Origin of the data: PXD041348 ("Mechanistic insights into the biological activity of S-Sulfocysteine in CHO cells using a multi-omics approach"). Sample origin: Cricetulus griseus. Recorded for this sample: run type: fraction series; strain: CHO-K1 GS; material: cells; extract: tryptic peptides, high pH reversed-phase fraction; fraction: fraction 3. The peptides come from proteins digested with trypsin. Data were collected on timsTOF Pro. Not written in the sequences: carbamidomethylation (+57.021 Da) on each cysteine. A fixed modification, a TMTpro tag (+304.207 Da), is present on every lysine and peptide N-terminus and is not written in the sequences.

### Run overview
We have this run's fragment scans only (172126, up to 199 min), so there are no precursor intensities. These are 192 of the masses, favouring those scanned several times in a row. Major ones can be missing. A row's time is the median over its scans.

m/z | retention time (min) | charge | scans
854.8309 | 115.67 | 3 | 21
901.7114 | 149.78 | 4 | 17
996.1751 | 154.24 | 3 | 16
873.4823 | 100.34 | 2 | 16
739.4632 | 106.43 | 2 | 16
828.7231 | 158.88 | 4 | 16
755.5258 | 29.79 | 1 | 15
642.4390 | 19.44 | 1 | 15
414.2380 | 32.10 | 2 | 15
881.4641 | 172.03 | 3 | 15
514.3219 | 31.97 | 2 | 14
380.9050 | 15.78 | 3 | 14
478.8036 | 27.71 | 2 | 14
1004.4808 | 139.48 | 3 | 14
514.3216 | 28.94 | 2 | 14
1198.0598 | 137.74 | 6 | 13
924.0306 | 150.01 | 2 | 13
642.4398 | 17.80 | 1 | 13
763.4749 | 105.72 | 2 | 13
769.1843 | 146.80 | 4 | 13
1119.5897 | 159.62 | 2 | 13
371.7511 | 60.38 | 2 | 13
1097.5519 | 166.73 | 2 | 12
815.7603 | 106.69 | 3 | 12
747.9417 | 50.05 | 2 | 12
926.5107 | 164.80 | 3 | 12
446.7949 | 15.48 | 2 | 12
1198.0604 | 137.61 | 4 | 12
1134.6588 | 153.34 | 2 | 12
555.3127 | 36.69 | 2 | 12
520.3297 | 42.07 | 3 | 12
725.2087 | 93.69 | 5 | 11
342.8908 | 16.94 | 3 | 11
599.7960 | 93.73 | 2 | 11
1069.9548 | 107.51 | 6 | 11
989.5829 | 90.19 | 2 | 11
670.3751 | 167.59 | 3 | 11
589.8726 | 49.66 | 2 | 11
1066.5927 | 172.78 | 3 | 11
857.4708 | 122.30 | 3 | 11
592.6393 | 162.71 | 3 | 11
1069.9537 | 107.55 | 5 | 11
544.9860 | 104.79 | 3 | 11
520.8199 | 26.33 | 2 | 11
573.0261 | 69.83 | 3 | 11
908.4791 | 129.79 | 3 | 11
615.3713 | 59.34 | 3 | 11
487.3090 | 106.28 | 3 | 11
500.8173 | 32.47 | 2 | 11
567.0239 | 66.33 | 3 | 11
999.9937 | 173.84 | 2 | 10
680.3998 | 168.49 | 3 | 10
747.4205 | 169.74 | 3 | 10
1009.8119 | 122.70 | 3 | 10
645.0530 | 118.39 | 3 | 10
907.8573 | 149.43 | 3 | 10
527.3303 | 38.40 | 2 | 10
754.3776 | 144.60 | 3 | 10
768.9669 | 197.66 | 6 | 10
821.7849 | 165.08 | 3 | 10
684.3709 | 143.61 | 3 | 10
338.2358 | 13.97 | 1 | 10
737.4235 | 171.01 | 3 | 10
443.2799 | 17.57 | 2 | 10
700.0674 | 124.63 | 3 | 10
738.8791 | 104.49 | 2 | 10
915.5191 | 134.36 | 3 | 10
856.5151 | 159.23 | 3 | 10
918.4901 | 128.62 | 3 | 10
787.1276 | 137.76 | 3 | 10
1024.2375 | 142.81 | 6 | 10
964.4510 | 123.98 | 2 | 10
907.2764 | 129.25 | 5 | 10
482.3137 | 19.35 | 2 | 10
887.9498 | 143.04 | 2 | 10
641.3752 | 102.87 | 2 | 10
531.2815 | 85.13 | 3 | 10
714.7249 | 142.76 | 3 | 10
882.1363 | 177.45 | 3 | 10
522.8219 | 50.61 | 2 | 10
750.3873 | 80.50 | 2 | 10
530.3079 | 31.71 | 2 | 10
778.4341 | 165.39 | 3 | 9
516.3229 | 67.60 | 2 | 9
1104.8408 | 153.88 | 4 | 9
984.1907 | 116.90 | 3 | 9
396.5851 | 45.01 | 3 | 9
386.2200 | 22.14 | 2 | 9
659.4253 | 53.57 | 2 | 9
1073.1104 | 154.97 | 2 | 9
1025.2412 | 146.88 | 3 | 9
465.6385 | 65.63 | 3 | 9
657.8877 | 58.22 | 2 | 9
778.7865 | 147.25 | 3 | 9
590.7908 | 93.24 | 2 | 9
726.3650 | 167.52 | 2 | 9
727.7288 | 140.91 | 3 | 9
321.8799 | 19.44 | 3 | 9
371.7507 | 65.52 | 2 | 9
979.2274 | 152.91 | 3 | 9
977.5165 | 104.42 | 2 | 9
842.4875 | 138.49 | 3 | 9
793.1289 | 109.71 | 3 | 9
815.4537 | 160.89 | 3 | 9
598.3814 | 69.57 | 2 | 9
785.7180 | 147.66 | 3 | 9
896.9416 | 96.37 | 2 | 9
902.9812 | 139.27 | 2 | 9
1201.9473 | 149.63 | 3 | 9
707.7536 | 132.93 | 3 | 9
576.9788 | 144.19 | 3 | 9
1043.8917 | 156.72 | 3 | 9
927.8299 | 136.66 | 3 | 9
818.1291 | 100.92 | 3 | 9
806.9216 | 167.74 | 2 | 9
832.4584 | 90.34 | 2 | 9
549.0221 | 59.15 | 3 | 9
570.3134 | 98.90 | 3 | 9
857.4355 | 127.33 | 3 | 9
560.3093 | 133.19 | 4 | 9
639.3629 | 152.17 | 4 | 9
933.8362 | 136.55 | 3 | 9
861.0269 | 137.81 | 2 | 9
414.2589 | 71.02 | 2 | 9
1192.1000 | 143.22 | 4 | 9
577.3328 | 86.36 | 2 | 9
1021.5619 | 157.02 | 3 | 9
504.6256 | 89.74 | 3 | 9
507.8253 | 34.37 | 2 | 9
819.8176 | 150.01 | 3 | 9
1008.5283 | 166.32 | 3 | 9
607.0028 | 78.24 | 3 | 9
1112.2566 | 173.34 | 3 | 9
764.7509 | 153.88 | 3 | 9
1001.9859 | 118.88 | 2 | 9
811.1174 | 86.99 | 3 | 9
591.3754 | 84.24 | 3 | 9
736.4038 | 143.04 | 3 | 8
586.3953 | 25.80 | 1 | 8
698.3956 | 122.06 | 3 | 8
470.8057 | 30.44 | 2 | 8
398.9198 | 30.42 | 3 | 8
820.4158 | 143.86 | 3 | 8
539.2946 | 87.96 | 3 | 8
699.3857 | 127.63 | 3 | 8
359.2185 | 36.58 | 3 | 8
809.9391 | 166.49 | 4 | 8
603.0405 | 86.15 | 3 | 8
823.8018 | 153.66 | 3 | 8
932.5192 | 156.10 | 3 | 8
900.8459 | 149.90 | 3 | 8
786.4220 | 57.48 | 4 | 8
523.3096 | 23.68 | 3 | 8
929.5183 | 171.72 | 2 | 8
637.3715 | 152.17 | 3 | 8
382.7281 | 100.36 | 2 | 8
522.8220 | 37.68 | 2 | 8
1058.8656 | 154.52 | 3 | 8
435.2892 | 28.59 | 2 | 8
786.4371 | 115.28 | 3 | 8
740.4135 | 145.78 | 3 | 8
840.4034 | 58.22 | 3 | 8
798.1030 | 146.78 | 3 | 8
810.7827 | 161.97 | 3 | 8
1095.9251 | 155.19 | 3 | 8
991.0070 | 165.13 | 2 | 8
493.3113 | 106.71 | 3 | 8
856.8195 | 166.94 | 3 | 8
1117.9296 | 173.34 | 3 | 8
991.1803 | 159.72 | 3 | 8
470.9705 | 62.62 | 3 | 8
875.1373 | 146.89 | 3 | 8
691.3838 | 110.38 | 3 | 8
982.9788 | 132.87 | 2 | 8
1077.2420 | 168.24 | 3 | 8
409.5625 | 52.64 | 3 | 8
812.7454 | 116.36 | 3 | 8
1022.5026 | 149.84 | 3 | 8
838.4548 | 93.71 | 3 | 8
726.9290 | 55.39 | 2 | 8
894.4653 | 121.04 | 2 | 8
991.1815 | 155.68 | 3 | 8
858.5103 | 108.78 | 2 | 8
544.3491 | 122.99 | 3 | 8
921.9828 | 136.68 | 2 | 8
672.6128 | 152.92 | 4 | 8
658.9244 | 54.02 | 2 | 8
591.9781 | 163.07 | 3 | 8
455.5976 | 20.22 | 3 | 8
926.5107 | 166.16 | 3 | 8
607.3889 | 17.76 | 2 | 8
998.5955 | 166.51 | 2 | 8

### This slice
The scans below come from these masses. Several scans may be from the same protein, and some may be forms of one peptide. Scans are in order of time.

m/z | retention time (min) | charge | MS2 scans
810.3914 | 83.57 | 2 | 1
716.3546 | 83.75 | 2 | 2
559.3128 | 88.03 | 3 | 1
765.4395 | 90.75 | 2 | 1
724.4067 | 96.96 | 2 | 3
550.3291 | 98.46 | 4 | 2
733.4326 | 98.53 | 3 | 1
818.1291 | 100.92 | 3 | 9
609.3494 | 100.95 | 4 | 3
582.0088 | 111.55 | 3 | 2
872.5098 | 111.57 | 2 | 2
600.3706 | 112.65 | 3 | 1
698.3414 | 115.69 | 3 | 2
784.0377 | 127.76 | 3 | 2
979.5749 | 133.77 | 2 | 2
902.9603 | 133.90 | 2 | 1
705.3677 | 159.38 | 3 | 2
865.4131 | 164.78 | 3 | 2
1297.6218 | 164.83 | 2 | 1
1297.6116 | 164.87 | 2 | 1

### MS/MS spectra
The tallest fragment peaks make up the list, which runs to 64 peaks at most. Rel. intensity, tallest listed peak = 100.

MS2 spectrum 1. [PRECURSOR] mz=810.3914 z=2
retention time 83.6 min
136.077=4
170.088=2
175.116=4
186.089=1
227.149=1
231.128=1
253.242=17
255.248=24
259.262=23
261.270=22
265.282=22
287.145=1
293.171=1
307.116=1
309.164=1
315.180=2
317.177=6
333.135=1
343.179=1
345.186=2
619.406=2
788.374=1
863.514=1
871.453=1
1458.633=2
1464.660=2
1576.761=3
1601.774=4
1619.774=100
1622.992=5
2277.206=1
Proposed peptide: STYGWTANMER
Estimated probability: 0.60
From: Heat shock protein HSP 90-alpha (HSP90AA1, P46633), if the peptide is right
Labelled peaks:
175.116  y1
1619.774  precursor
136.077  Y immonium

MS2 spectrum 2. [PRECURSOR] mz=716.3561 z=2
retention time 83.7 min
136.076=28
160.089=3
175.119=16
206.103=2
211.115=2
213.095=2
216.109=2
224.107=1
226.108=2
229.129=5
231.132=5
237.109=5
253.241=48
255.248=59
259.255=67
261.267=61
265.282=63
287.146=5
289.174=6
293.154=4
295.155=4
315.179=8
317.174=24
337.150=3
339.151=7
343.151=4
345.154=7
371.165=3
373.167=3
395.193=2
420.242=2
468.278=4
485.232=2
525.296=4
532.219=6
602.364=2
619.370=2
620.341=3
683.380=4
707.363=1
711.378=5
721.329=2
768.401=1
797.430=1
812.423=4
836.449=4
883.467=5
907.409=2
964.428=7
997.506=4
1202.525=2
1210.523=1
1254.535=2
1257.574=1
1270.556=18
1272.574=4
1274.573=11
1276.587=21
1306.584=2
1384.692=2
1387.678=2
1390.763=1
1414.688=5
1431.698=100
Proposed peptide: YGWTANMER
Estimated probability: 0.90
From: Heat shock protein HSP 90-alpha (HSP90AA1, P46633)
Labelled peaks:
175.119  y1
721.329  y6
907.409  y7
964.428  y8
468.278  b1
525.296  b2
711.378  b3
812.423  b4
883.467  b5
997.506  b6
532.219  y4-NH3
683.380  a3
1431.698  precursor
136.076  Y immonium

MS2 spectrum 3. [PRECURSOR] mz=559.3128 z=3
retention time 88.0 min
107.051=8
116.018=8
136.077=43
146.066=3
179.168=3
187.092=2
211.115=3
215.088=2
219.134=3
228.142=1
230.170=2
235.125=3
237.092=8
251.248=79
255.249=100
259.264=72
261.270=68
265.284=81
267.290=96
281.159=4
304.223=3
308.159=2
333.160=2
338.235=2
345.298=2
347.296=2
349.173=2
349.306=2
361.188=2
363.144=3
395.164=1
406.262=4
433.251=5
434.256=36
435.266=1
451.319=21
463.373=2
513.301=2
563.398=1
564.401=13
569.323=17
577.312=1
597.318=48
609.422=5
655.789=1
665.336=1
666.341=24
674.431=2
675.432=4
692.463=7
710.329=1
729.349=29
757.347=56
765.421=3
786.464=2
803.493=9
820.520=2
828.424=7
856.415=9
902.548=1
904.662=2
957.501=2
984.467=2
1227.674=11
Proposed peptide: EYCVQQLK
Estimated probability: 0.99
From: Heat shock protein HSP 90-alpha (HSP90AA1, P46633)
Labelled peaks:
451.319  y1
564.401  y2
692.463  y3
820.520  y4
434.256  b1
597.318  b2
757.347  b3
856.415  b4
984.467  b5
675.432  y3-NH3
803.493  y4-NH3
406.262  a1
569.323  a2
729.349  a3
828.424  a4
136.077  Y immonium

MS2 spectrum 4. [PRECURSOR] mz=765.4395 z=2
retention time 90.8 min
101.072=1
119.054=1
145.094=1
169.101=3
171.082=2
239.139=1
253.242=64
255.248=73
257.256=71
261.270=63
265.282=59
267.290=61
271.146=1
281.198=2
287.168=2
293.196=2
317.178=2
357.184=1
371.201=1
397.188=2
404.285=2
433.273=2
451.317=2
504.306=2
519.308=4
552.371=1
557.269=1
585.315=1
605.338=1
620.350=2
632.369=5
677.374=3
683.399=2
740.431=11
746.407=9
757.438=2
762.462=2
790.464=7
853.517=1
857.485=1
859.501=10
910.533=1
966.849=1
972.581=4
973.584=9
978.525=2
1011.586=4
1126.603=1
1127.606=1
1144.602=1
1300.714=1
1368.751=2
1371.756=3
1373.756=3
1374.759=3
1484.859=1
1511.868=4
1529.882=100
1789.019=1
Proposed peptide: VDTGIGMTK
Estimated probability: 0.90
From: Heat shock protein HSP 90-alpha (HSP90AA1, P46633)
Labelled peaks:
451.317  y1
552.371  y2
683.399  y3
740.431  y4
853.517  y5
910.533  y6
1011.586  y7
1126.603  y8
404.285  b1
519.308  b2
620.350  b3
677.374  b4
790.464  b5
978.525  b7
762.462  a5
1529.882  precursor
1127.606  y8 13C

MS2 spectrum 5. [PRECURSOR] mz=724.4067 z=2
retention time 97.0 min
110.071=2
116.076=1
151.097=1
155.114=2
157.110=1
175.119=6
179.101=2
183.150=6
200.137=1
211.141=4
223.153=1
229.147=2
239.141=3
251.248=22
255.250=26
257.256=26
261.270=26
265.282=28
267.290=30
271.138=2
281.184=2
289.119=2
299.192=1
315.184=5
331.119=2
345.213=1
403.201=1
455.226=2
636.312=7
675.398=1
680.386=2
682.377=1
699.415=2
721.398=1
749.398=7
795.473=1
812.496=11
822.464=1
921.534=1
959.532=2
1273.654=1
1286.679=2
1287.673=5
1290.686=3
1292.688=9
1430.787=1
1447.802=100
Proposed peptide: SEDLPLNISR
Estimated probability: 0.65
Other possibilities: SEDIPLNLSR 0.10
From: Heat shock protein HSP 90-alpha (HSP90AA1, P46633), if the peptide is right
Labelled peaks for the leading candidate:
175.119  y1
699.415  y6
812.496  y7
636.312  b3
749.398  b4
959.532  b6
682.377  y6-NH3
795.473  y7-NH3
721.398  a4
1447.802  precursor

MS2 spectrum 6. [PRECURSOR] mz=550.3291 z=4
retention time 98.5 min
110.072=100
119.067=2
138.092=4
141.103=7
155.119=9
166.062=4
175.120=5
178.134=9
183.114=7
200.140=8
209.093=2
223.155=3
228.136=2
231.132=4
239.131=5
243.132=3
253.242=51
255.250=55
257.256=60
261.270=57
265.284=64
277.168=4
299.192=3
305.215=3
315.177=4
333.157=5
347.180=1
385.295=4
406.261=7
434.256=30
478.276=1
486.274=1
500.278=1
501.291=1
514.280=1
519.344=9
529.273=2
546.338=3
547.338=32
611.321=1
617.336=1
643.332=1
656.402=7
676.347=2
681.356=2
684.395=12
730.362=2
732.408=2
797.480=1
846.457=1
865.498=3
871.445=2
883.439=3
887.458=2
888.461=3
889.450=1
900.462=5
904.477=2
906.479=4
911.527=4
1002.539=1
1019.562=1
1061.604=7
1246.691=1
Proposed peptide: ELHINIIPNKQDR
Estimated probability: 0.50
Other possibilities: ELHINLIPNKQDR 0.50
From: Heat shock protein HSP 90-alpha (HSP90AA1, P46633)
Labelled peaks for the leading candidate:
175.120  y1
1061.604  y6
434.256  b1
547.338  b2
684.395  b3
797.480  b4
911.527  b5
406.261  a1
519.344  a2
656.402  a3
478.276  int LHIN
110.072  H immonium
305.215  whole tag

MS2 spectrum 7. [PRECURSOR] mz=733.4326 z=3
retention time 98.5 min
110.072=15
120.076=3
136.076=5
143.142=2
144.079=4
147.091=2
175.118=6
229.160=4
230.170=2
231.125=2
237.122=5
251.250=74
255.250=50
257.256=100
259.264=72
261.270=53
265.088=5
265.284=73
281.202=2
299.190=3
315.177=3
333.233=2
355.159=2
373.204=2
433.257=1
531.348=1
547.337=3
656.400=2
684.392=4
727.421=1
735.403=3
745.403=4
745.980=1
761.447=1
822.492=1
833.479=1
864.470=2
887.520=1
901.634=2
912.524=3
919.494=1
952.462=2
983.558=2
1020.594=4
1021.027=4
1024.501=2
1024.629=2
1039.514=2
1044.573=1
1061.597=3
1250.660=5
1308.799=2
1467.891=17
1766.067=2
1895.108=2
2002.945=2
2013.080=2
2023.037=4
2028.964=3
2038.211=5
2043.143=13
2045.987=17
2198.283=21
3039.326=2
Proposed peptide: ELHINIIPNKQDR
Estimated probability: 0.45
Other possibilities: ELHINLIPNKQDR 0.45
From: Heat shock protein HSP 90-alpha (HSP90AA1, P46633)
Labelled peaks for the leading candidate:
175.118  y1
1061.597  y6
547.337  b2
684.392  b3
833.479  y4-NH3
1044.573  y6-NH3
656.400  a3
727.421  precursor-H2O(3+)
2198.283  precursor
110.072  H immonium

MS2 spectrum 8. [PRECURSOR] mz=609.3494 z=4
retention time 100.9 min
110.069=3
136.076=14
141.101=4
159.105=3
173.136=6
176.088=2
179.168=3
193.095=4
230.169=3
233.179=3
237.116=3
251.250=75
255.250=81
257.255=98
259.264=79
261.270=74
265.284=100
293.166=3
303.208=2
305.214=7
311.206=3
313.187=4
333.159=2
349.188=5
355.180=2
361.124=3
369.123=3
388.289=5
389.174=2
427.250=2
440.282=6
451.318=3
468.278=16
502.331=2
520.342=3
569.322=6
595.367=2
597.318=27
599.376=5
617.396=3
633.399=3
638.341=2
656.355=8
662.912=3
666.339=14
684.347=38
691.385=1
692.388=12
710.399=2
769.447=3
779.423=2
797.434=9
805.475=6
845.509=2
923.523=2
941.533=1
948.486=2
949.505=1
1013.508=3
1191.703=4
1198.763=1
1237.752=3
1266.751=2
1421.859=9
Proposed peptide: YESLTDPSKLD(-h2o)SGK
Estimated probability: 0.70
Other possibilities: YESLTDPS(-h2o)KLDSGK 0.10; YESLTDPSKLDS(-h2o)GK 0.10
From: Heat shock protein HSP 90-alpha (HSP90AA1, P46633)
Labelled peaks for the leading candidate:
451.318  y1
595.367  y3
692.388  y4
805.475  y5
1237.752  y6
662.912  y7(2+)
1421.859  y8
468.278  b1
597.318  b2
684.347  b3
797.434  b4
1013.508  b6
666.339  b3-H2O
779.423  b4-H2O
440.282  a1
569.322  a2
656.355  a3
617.396  int PSK
136.076  Y immonium
305.214  whole tag

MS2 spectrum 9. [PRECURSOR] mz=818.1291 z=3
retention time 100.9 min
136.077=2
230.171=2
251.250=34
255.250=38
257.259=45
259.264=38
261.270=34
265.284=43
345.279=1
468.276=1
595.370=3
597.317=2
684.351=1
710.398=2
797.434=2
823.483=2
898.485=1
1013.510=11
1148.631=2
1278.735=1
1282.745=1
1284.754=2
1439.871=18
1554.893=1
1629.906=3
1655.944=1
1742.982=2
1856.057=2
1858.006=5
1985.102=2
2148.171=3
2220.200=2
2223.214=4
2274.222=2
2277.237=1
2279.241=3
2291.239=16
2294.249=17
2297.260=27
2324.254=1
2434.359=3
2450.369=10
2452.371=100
Proposed peptide: YESLTDPSKLDSGK
Estimated probability: 0.90
From: Heat shock protein HSP 90-alpha (HSP90AA1, P46633)
Labelled peaks:
595.370  y3
710.398  y4
823.483  y5
1439.871  y8
1554.893  y9
1655.944  y10
1856.057  y12
1985.102  y13
468.276  b1
597.317  b2
684.351  b3
797.434  b4
898.485  b5
1013.510  b6
1629.906  b9
1742.982  b10
1858.006  b11
2452.371  precursor
136.077  Y immonium

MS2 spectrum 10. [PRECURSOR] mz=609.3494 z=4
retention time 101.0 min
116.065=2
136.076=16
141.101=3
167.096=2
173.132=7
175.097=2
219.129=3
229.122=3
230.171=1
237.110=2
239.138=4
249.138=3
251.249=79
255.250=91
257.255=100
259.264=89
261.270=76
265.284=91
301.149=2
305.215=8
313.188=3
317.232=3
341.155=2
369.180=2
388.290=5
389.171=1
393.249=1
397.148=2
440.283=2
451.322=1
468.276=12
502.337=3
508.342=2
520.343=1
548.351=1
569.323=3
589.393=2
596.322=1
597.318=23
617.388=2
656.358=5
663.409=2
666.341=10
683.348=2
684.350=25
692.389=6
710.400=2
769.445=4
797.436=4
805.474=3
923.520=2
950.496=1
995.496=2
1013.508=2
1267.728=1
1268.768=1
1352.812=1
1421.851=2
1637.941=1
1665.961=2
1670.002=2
Proposed peptide: YESLTDPSKLDS(-h2o)GK
Estimated probability: 0.35
Other possibilities: YESLTDPSKLD(-h2o)SGK 0.25; YESLTDPS(-h2o)KLDSGK 0.25
From: Heat shock protein HSP 90-alpha (HSP90AA1, P46633)
Labelled peaks for the leading candidate:
451.322  y1
508.342  y2
692.389  y4
805.474  y5
1421.851  y8
1637.941  y10
468.276  b1
597.318  b2
684.350  b3
797.436  b4
1013.508  b6
666.341  b3-H2O
995.496  b6-H2O
440.283  a1
569.323  a2
769.445  a4
136.076  Y immonium
305.215  whole tag

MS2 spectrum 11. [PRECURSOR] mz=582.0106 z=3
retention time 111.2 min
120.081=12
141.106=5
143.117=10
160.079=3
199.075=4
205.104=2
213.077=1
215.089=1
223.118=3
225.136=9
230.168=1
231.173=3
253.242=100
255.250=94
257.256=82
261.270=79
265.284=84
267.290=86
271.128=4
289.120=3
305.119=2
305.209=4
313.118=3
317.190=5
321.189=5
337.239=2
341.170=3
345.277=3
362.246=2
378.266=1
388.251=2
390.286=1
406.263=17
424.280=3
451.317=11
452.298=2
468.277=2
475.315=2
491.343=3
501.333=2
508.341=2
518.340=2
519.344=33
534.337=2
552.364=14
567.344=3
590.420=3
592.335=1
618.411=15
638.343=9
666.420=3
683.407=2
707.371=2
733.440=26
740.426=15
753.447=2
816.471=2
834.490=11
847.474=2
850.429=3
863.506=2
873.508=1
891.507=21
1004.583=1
Proposed peptide: TIVDTGIGMTK
Estimated probability: 0.50
Other possibilities: TLVDTGIGMTK 0.50
From: Heat shock protein HSP 90-alpha (HSP90AA1, P46633)
Labelled peaks for the leading candidate:
451.317  y1
552.364  y2
683.407  y3
740.426  y4
406.263  b1
519.344  b2
618.411  b3
733.440  b4
834.490  b5
891.507  b6
1004.583  b7
501.333  b2-H2O
816.471  b5-H2O
873.508  b6-H2O
378.266  a1
491.343  a2
590.420  a3
863.506  a6

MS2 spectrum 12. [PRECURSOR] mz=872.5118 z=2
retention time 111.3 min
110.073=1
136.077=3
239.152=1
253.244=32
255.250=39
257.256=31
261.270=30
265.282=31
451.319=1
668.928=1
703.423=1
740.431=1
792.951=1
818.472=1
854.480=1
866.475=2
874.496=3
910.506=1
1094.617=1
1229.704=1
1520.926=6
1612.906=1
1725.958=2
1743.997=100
Proposed peptide: TIVDTGIGMTK
Estimated probability: 0.30
Other possibilities: TLVDTGIGMTK 0.30
From: Heat shock protein HSP 90-alpha (HSP90AA1, P46633), if the peptide is right
Labelled peaks for the leading candidate:
451.319  y1
740.431  y4

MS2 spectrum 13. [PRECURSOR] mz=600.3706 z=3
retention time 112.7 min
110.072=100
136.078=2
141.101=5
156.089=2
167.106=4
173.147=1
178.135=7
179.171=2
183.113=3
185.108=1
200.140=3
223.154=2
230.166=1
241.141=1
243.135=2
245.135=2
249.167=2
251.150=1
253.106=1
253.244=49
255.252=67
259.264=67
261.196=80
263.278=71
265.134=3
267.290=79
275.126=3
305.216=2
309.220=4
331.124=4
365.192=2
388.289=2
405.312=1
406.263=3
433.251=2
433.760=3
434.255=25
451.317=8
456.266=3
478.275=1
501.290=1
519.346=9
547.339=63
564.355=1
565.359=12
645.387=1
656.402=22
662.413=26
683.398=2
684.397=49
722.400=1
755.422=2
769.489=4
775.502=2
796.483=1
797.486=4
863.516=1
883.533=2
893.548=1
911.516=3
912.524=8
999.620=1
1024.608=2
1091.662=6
Proposed peptide: ELHINIIPNK
Estimated probability: 0.50
Other possibilities: ELHINLIPNK 0.50
From: Heat shock protein HSP 90-alpha (HSP90AA1, P46633)
Labelled peaks for the leading candidate:
451.317  y1
565.359  y2
662.413  y3
775.502  y4
434.255  b1
547.339  b2
684.397  b3
797.486  b4
911.516  b5
456.266  b5(2+)
1024.608  b6
645.387  y3-NH3
406.263  a1
519.346  a2
656.402  a3
769.489  a4
883.533  a5
365.192  int HIN
478.275  int LHIN
110.072  H immonium
305.216  whole tag

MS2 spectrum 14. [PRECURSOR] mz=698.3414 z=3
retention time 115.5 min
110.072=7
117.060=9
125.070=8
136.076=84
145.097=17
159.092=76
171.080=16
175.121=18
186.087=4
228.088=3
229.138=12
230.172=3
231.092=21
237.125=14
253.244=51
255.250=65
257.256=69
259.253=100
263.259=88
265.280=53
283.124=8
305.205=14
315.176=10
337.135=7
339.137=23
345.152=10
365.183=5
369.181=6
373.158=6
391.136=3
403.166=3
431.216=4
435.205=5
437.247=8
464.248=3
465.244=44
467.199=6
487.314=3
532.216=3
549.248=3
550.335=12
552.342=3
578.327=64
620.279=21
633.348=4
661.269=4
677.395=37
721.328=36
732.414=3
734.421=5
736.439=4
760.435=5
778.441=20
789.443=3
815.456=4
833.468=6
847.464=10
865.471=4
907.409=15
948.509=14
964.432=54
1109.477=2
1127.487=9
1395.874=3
Relative to scan 2, this peptide measures about 661.30 Da heavier. Shared peaks include that scan's y1, y6, y7 and y8.
Proposed peptide: CIVTSTYGWTANMER
Estimated probability: 0.99
From: Heat shock protein HSP 90-alpha (HSP90AA1, P46633)
Labelled peaks:
175.121  y1
435.205  y3
549.248  y4
620.279  y5
721.328  y6
907.409  y7
964.432  y8
1127.487  y9
465.244  b1
578.327  b2
677.395  b3
778.441  b4
865.471  b5
532.216  y4-NH3
1109.477  y9-H2O
760.435  b4-H2O
847.464  b5-H2O
948.509  b6-H2O
437.247  a1
550.335  a2
186.087  int AN
345.152  int GWT
136.076  Y immonium
159.092  W immonium

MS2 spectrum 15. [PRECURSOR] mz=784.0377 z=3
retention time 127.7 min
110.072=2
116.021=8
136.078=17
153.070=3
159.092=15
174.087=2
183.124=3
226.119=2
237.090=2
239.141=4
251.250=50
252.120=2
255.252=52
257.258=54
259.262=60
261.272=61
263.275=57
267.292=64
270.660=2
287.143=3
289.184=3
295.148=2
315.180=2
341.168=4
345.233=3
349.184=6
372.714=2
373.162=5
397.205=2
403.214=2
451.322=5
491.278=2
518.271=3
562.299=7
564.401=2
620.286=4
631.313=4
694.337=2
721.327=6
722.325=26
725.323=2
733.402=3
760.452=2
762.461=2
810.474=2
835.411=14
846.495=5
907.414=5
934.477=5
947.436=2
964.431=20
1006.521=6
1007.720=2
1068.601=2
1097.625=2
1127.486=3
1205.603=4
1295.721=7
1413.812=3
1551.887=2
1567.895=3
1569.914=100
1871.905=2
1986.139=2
Relative to scan 14, the neutral mass is about 257.09 Da heavier. Shared peaks include scan 14's y5, y6, y7, y8 and y9. Shifted by that mass: scan 14's b1 to 722.325 (b3 here), b2 to 835.411 (b4 here), b3 to 934.477 (b5 here).
Proposed peptide: PCCIVTSTYGWTANMER
Estimated probability: 0.99
From: Heat shock protein HSP 90-alpha (HSP90AA1, P46633)
Labelled peaks:
620.286  y5
721.327  y6
907.414  y7
964.431  y8
1127.486  y9
562.299  b2
722.325  b3
835.411  b4
934.477  b5
1205.603  b8-H2O
694.337  a3
136.078  Y immonium
159.092  W immonium

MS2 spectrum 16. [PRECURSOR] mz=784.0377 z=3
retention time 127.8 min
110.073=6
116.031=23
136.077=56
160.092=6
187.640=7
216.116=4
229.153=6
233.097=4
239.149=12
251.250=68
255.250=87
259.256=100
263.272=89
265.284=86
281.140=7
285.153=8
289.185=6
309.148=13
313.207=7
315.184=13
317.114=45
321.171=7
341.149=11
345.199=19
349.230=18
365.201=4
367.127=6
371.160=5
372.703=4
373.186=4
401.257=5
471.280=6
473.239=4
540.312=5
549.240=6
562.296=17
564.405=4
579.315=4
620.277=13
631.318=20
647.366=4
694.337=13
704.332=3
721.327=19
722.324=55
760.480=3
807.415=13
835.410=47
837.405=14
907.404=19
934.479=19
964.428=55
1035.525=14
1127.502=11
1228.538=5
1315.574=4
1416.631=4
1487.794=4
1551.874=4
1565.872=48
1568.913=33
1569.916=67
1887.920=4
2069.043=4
Same precursor as scan 15 and at about the same time. Recurring here: that scan's b3, b4, b5, y5, y6, y7, y8 and y9.
Proposed peptide: PCCIVTSTYGWTANMER
Estimated probability: 0.99
From: Heat shock protein HSP 90-alpha (HSP90AA1, P46633)
Labelled peaks:
549.240  y4
620.277  y5
721.327  y6
907.404  y7
964.428  y8
1127.502  y9
1228.538  y10
1315.574  y11
1416.631  y12
562.296  b2
722.324  b3
835.410  b4
934.479  b5
1035.525  b6
694.337  a3
807.415  a4
373.186  int CIV
136.077  Y immonium

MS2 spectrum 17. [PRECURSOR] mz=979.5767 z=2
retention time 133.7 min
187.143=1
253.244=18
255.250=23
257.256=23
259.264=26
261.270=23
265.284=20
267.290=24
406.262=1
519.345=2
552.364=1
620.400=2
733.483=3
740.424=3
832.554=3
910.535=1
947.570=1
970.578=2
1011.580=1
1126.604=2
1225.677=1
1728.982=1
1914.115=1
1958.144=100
Proposed peptide: TLTIVDTGIGMTK
Estimated probability: 0.45
Other possibilities: TLTLVDTGIGMTK 0.45
From: Heat shock protein HSP 90-alpha (HSP90AA1, P46633)
Labelled peaks for the leading candidate:
552.364  y2
740.424  y4
910.535  y6
1011.580  y7
1126.604  y8
1225.677  y9
406.262  b1
519.345  b2
620.400  b3
733.483  b4
832.554  b5
947.570  b6
970.578  precursor-H2O(2+)
1958.144  precursor

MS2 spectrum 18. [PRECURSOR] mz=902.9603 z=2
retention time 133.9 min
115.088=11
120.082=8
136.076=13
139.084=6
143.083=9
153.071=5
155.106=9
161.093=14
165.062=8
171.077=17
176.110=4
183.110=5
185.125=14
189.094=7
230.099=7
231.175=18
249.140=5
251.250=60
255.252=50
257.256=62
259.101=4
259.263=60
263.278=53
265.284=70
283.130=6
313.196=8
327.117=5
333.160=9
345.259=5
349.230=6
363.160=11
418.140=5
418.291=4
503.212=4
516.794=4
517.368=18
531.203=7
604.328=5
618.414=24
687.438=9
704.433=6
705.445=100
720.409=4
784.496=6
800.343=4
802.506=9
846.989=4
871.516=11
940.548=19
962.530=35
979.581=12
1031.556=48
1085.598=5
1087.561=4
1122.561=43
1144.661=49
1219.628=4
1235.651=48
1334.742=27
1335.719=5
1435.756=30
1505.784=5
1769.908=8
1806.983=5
Proposed peptide: LVTSPCCIVTSTY
Estimated probability: 0.99
From: Heat shock protein HSP 90-alpha (HSP90AA1, P46633)
Labelled peaks:
283.130  y2
418.291  b1
517.368  b2
618.414  b3
705.445  b4
802.506  b5
962.530  b6
1122.561  b7
1235.651  b8
1435.756  b10
687.438  b4-H2O
784.496  b5-H2O
531.203  int PCCI
136.076  Y immonium

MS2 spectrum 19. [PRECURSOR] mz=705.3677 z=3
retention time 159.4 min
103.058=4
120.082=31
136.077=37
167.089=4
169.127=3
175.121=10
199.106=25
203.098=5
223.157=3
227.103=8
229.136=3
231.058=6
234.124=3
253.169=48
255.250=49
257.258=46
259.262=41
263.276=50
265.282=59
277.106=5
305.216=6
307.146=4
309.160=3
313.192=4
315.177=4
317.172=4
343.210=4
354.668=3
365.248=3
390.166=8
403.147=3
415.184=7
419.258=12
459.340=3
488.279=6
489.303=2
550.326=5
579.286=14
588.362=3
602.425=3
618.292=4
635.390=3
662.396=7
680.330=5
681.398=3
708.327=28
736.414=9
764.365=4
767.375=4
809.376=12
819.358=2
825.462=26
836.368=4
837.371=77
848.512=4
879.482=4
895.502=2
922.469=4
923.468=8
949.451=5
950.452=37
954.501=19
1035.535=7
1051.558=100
Proposed peptide: NCEELIPEYLNFIR
Estimated probability: 0.99
From: a variant or close relative of Heat shock protein HSP 90-alpha (HSP90AA1, P46633)
Labelled peaks:
175.121  y1
662.396  y5
825.462  y6
954.501  y7
1051.558  y8
419.258  b1
579.286  b2
708.327  b3
837.371  b4
950.452  b5
819.358  b4-H2O
680.330  a3
809.376  a4
199.106  int PE-CO
227.103  int PE
390.166  int PEY
120.082  F immonium
136.077  Y immonium
305.216  whole tag

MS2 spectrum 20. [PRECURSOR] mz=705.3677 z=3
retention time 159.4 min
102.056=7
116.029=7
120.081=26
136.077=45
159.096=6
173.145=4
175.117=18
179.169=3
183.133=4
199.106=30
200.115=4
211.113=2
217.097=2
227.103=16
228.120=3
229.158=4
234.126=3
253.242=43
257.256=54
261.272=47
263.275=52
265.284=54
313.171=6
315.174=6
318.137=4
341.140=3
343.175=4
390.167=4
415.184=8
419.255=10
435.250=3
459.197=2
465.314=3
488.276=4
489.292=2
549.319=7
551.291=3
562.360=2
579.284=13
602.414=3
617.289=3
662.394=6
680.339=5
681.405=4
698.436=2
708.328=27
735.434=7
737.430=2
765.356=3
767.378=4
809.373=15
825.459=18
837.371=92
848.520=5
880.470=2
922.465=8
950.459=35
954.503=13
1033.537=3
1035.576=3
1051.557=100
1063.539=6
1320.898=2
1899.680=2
Same precursor as scan 19 and at about the same time. Shared peaks include that scan's b3, b4, b5, y1, y5, y6, y7 and y8.
Proposed peptide: NCEELIPEYLNFIR
Estimated probability: 0.99
From: a variant or close relative of Heat shock protein HSP 90-alpha (HSP90AA1, P46633)
Labelled peaks:
175.117  y1
549.319  y4
662.394  y5
825.459  y6
954.503  y7
1051.557  y8
419.255  b1
579.284  b2
708.328  b3
837.371  b4
950.459  b5
1063.539  b6
1033.537  y8-H2O
551.291  a2
680.339  a3
809.373  a4
922.465  a5
199.106  int PE-CO
227.103  int PE
390.167  int PEY
617.289  int PEYLN
102.056  E immonium
120.081  F immonium
136.077  Y immonium

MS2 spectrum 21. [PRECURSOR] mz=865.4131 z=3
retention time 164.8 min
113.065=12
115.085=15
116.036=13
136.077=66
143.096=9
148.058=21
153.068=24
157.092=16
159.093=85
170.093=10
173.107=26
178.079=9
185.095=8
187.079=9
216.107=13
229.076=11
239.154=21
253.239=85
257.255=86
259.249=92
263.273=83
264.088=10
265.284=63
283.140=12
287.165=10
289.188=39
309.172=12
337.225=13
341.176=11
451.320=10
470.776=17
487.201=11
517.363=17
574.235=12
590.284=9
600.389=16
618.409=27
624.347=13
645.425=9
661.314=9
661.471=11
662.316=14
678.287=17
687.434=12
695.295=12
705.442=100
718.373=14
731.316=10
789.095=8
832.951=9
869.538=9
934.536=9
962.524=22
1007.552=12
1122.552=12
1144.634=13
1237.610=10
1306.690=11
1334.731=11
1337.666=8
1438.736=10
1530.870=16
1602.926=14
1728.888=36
Against scan 18, the neutral mass is about 789.31 Da heavier. The peaks in common include that scan's b2, b3, b4, b6 and b7.
Proposed peptide: LVTSPCCIVTSTYGWTANME
Estimated probability: 0.90
From: Heat shock protein HSP 90-alpha (HSP90AA1, P46633)
Labelled peaks:
148.058  y1
517.363  b2
618.409  b3
705.442  b4
962.524  b6
1122.552  b7
687.434  b4-H2O
731.316  int PCCIVT
136.077  Y immonium
159.093  W immonium

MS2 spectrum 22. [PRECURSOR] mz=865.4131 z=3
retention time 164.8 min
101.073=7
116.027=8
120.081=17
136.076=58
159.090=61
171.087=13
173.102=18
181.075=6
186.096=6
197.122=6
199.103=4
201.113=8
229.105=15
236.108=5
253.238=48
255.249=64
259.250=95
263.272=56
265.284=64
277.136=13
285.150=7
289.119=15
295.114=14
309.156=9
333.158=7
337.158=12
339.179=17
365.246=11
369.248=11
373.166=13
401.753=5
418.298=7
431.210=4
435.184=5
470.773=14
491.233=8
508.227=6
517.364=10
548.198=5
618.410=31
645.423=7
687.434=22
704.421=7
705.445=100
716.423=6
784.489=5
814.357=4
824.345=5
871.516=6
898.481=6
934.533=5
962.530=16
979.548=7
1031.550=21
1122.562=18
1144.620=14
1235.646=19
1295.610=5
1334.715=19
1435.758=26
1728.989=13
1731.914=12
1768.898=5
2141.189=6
Same precursor as scan 21 and at about the same time. The peaks in common include that scan's b2, b3, b4, b6 and b7.
Proposed peptide: LVTSPCCIVTSTYGWTANME
Estimated probability: 0.90
From: Heat shock protein HSP 90-alpha (HSP90AA1, P46633)
Labelled peaks:
418.298  b1
517.364  b2
618.410  b3
705.445  b4
962.530  b6
1122.562  b7
1235.646  b8
1334.715  b9
1435.758  b10
548.198  y5-NH3
687.434  b4-H2O
784.489  b5-H2O
1768.898  b13-H2O
934.533  a6
136.076  Y immonium
159.090  W immonium

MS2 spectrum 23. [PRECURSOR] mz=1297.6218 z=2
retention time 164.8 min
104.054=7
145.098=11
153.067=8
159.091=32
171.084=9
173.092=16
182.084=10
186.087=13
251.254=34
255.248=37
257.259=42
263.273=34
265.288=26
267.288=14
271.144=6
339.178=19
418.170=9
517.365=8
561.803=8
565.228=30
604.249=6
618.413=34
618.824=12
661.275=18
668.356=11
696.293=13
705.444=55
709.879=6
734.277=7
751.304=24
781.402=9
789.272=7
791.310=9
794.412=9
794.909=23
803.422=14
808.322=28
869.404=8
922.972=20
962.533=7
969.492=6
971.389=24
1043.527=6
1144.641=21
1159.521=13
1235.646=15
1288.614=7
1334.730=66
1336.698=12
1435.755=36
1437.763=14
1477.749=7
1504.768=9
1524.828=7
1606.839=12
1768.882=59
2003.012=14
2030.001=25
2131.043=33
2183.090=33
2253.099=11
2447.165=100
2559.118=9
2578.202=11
The same neutral mass as scan 21, in a different charge state and at about the same time. Shared peaks include scan 21's b2, b3, b4 and b6.
Proposed peptide: LVTSPCCIVTSTYGWTANME
Estimated probability: 0.99
From: Heat shock protein HSP 90-alpha (HSP90AA1, P46633)
Labelled peaks:
565.228  y5
751.304  y6
808.322  y7
971.389  y8
517.365  b2
618.413  b3
705.444  b4
962.533  b6
1235.646  b8
1435.755  b10
2030.001  b15
2131.043  b16
2447.165  b19
734.277  y6-NH3
1504.768  b11-H2O
1768.882  b13-H2O
1288.614  precursor-H2O(2+)
145.098  int TA-CO
173.092  int TA
186.087  int AN
104.054  M immonium
159.091  W immonium

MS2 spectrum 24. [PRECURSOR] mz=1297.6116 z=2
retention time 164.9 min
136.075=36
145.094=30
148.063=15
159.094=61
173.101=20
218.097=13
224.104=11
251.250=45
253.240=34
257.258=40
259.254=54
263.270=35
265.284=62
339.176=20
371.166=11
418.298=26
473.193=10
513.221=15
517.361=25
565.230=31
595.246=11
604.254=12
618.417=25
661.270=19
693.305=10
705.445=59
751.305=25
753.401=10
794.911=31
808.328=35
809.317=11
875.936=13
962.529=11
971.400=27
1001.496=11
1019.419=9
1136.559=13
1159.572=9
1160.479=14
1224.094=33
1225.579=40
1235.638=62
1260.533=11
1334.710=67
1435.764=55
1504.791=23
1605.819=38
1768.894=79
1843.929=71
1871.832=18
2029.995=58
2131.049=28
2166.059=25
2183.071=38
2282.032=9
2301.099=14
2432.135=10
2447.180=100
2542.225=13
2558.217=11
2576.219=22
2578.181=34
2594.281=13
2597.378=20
The same neutral mass as scan 21, at another charge and at about the same time. Recurring here: that scan's b2, b3, b4, b6 and y1.
Proposed peptide: LVTSPCCIVTSTYGWTANME
Estimated probability: 0.99
From: Heat shock protein HSP 90-alpha (HSP90AA1, P46633)
Labelled peaks:
148.063  y1
565.230  y5
751.305  y6
808.328  y7
971.400  y8
1260.533  y11
418.298  b1
517.361  b2
618.417  b3
705.445  b4
962.529  b6
1235.638  b8
1334.710  b9
1435.764  b10
1843.929  b14
2029.995  b15
2131.049  b16
2447.180  b19
1504.791  b11-H2O
1605.819  b12-H2O
1768.894  b13-H2O
136.075  Y immonium
159.094  W immonium

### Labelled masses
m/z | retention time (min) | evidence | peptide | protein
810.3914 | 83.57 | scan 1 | STYGWTANMER (uncertain) | HSP90AA1, if the peptide is right
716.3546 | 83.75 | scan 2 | YGWTANMER | HSP90AA1
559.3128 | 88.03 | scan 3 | EYCVQQLK | HSP90AA1
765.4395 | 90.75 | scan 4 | VDTGIGMTK | HSP90AA1
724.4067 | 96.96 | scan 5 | SEDLPLNISR (uncertain) | HSP90AA1, if the peptide is right
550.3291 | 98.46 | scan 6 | ELHINIIPNKQDR (I or L uncertain) | HSP90AA1
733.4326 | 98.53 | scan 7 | ELHINIIPNKQDR (I or L uncertain) | HSP90AA1
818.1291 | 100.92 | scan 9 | YESLTDPSKLDSGK | HSP90AA1
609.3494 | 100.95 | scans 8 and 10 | YESLTDPSKLD(-h2o)SGK (site uncertain) | HSP90AA1
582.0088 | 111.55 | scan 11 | TIVDTGIGMTK (I or L uncertain) | HSP90AA1
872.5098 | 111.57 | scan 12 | TIVDTGIGMTK (only a guess) | HSP90AA1, if the peptide is right
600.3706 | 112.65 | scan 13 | ELHINIIPNK (I or L uncertain) | HSP90AA1
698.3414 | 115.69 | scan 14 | CIVTSTYGWTANMER | HSP90AA1
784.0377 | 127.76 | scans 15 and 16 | PCCIVTSTYGWTANMER | HSP90AA1
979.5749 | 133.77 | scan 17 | TLTIVDTGIGMTK (I or L uncertain) | HSP90AA1
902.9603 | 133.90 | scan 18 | LVTSPCCIVTSTY | HSP90AA1
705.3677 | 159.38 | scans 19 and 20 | NCEELIPEYLNFIR | a variant or close relative of HSP90AA1
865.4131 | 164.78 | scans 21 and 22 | LVTSPCCIVTSTYGWTANME | HSP90AA1
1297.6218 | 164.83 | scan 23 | LVTSPCCIVTSTYGWTANME | HSP90AA1
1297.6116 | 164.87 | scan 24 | LVTSPCCIVTSTYGWTANME | HSP90AA1

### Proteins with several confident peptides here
- Scans 2, 3, 4, 6, 7, 8, 9, 10, 11, 13, 14, 15, 16, 17, 18, 19, 20, 21, 22, 23 and 24: 13 peptides of Heat shock protein HSP 90-alpha (HSP90AA1, P46633) or of its close relatives. Scans 1, 5 and 12 may belong here too.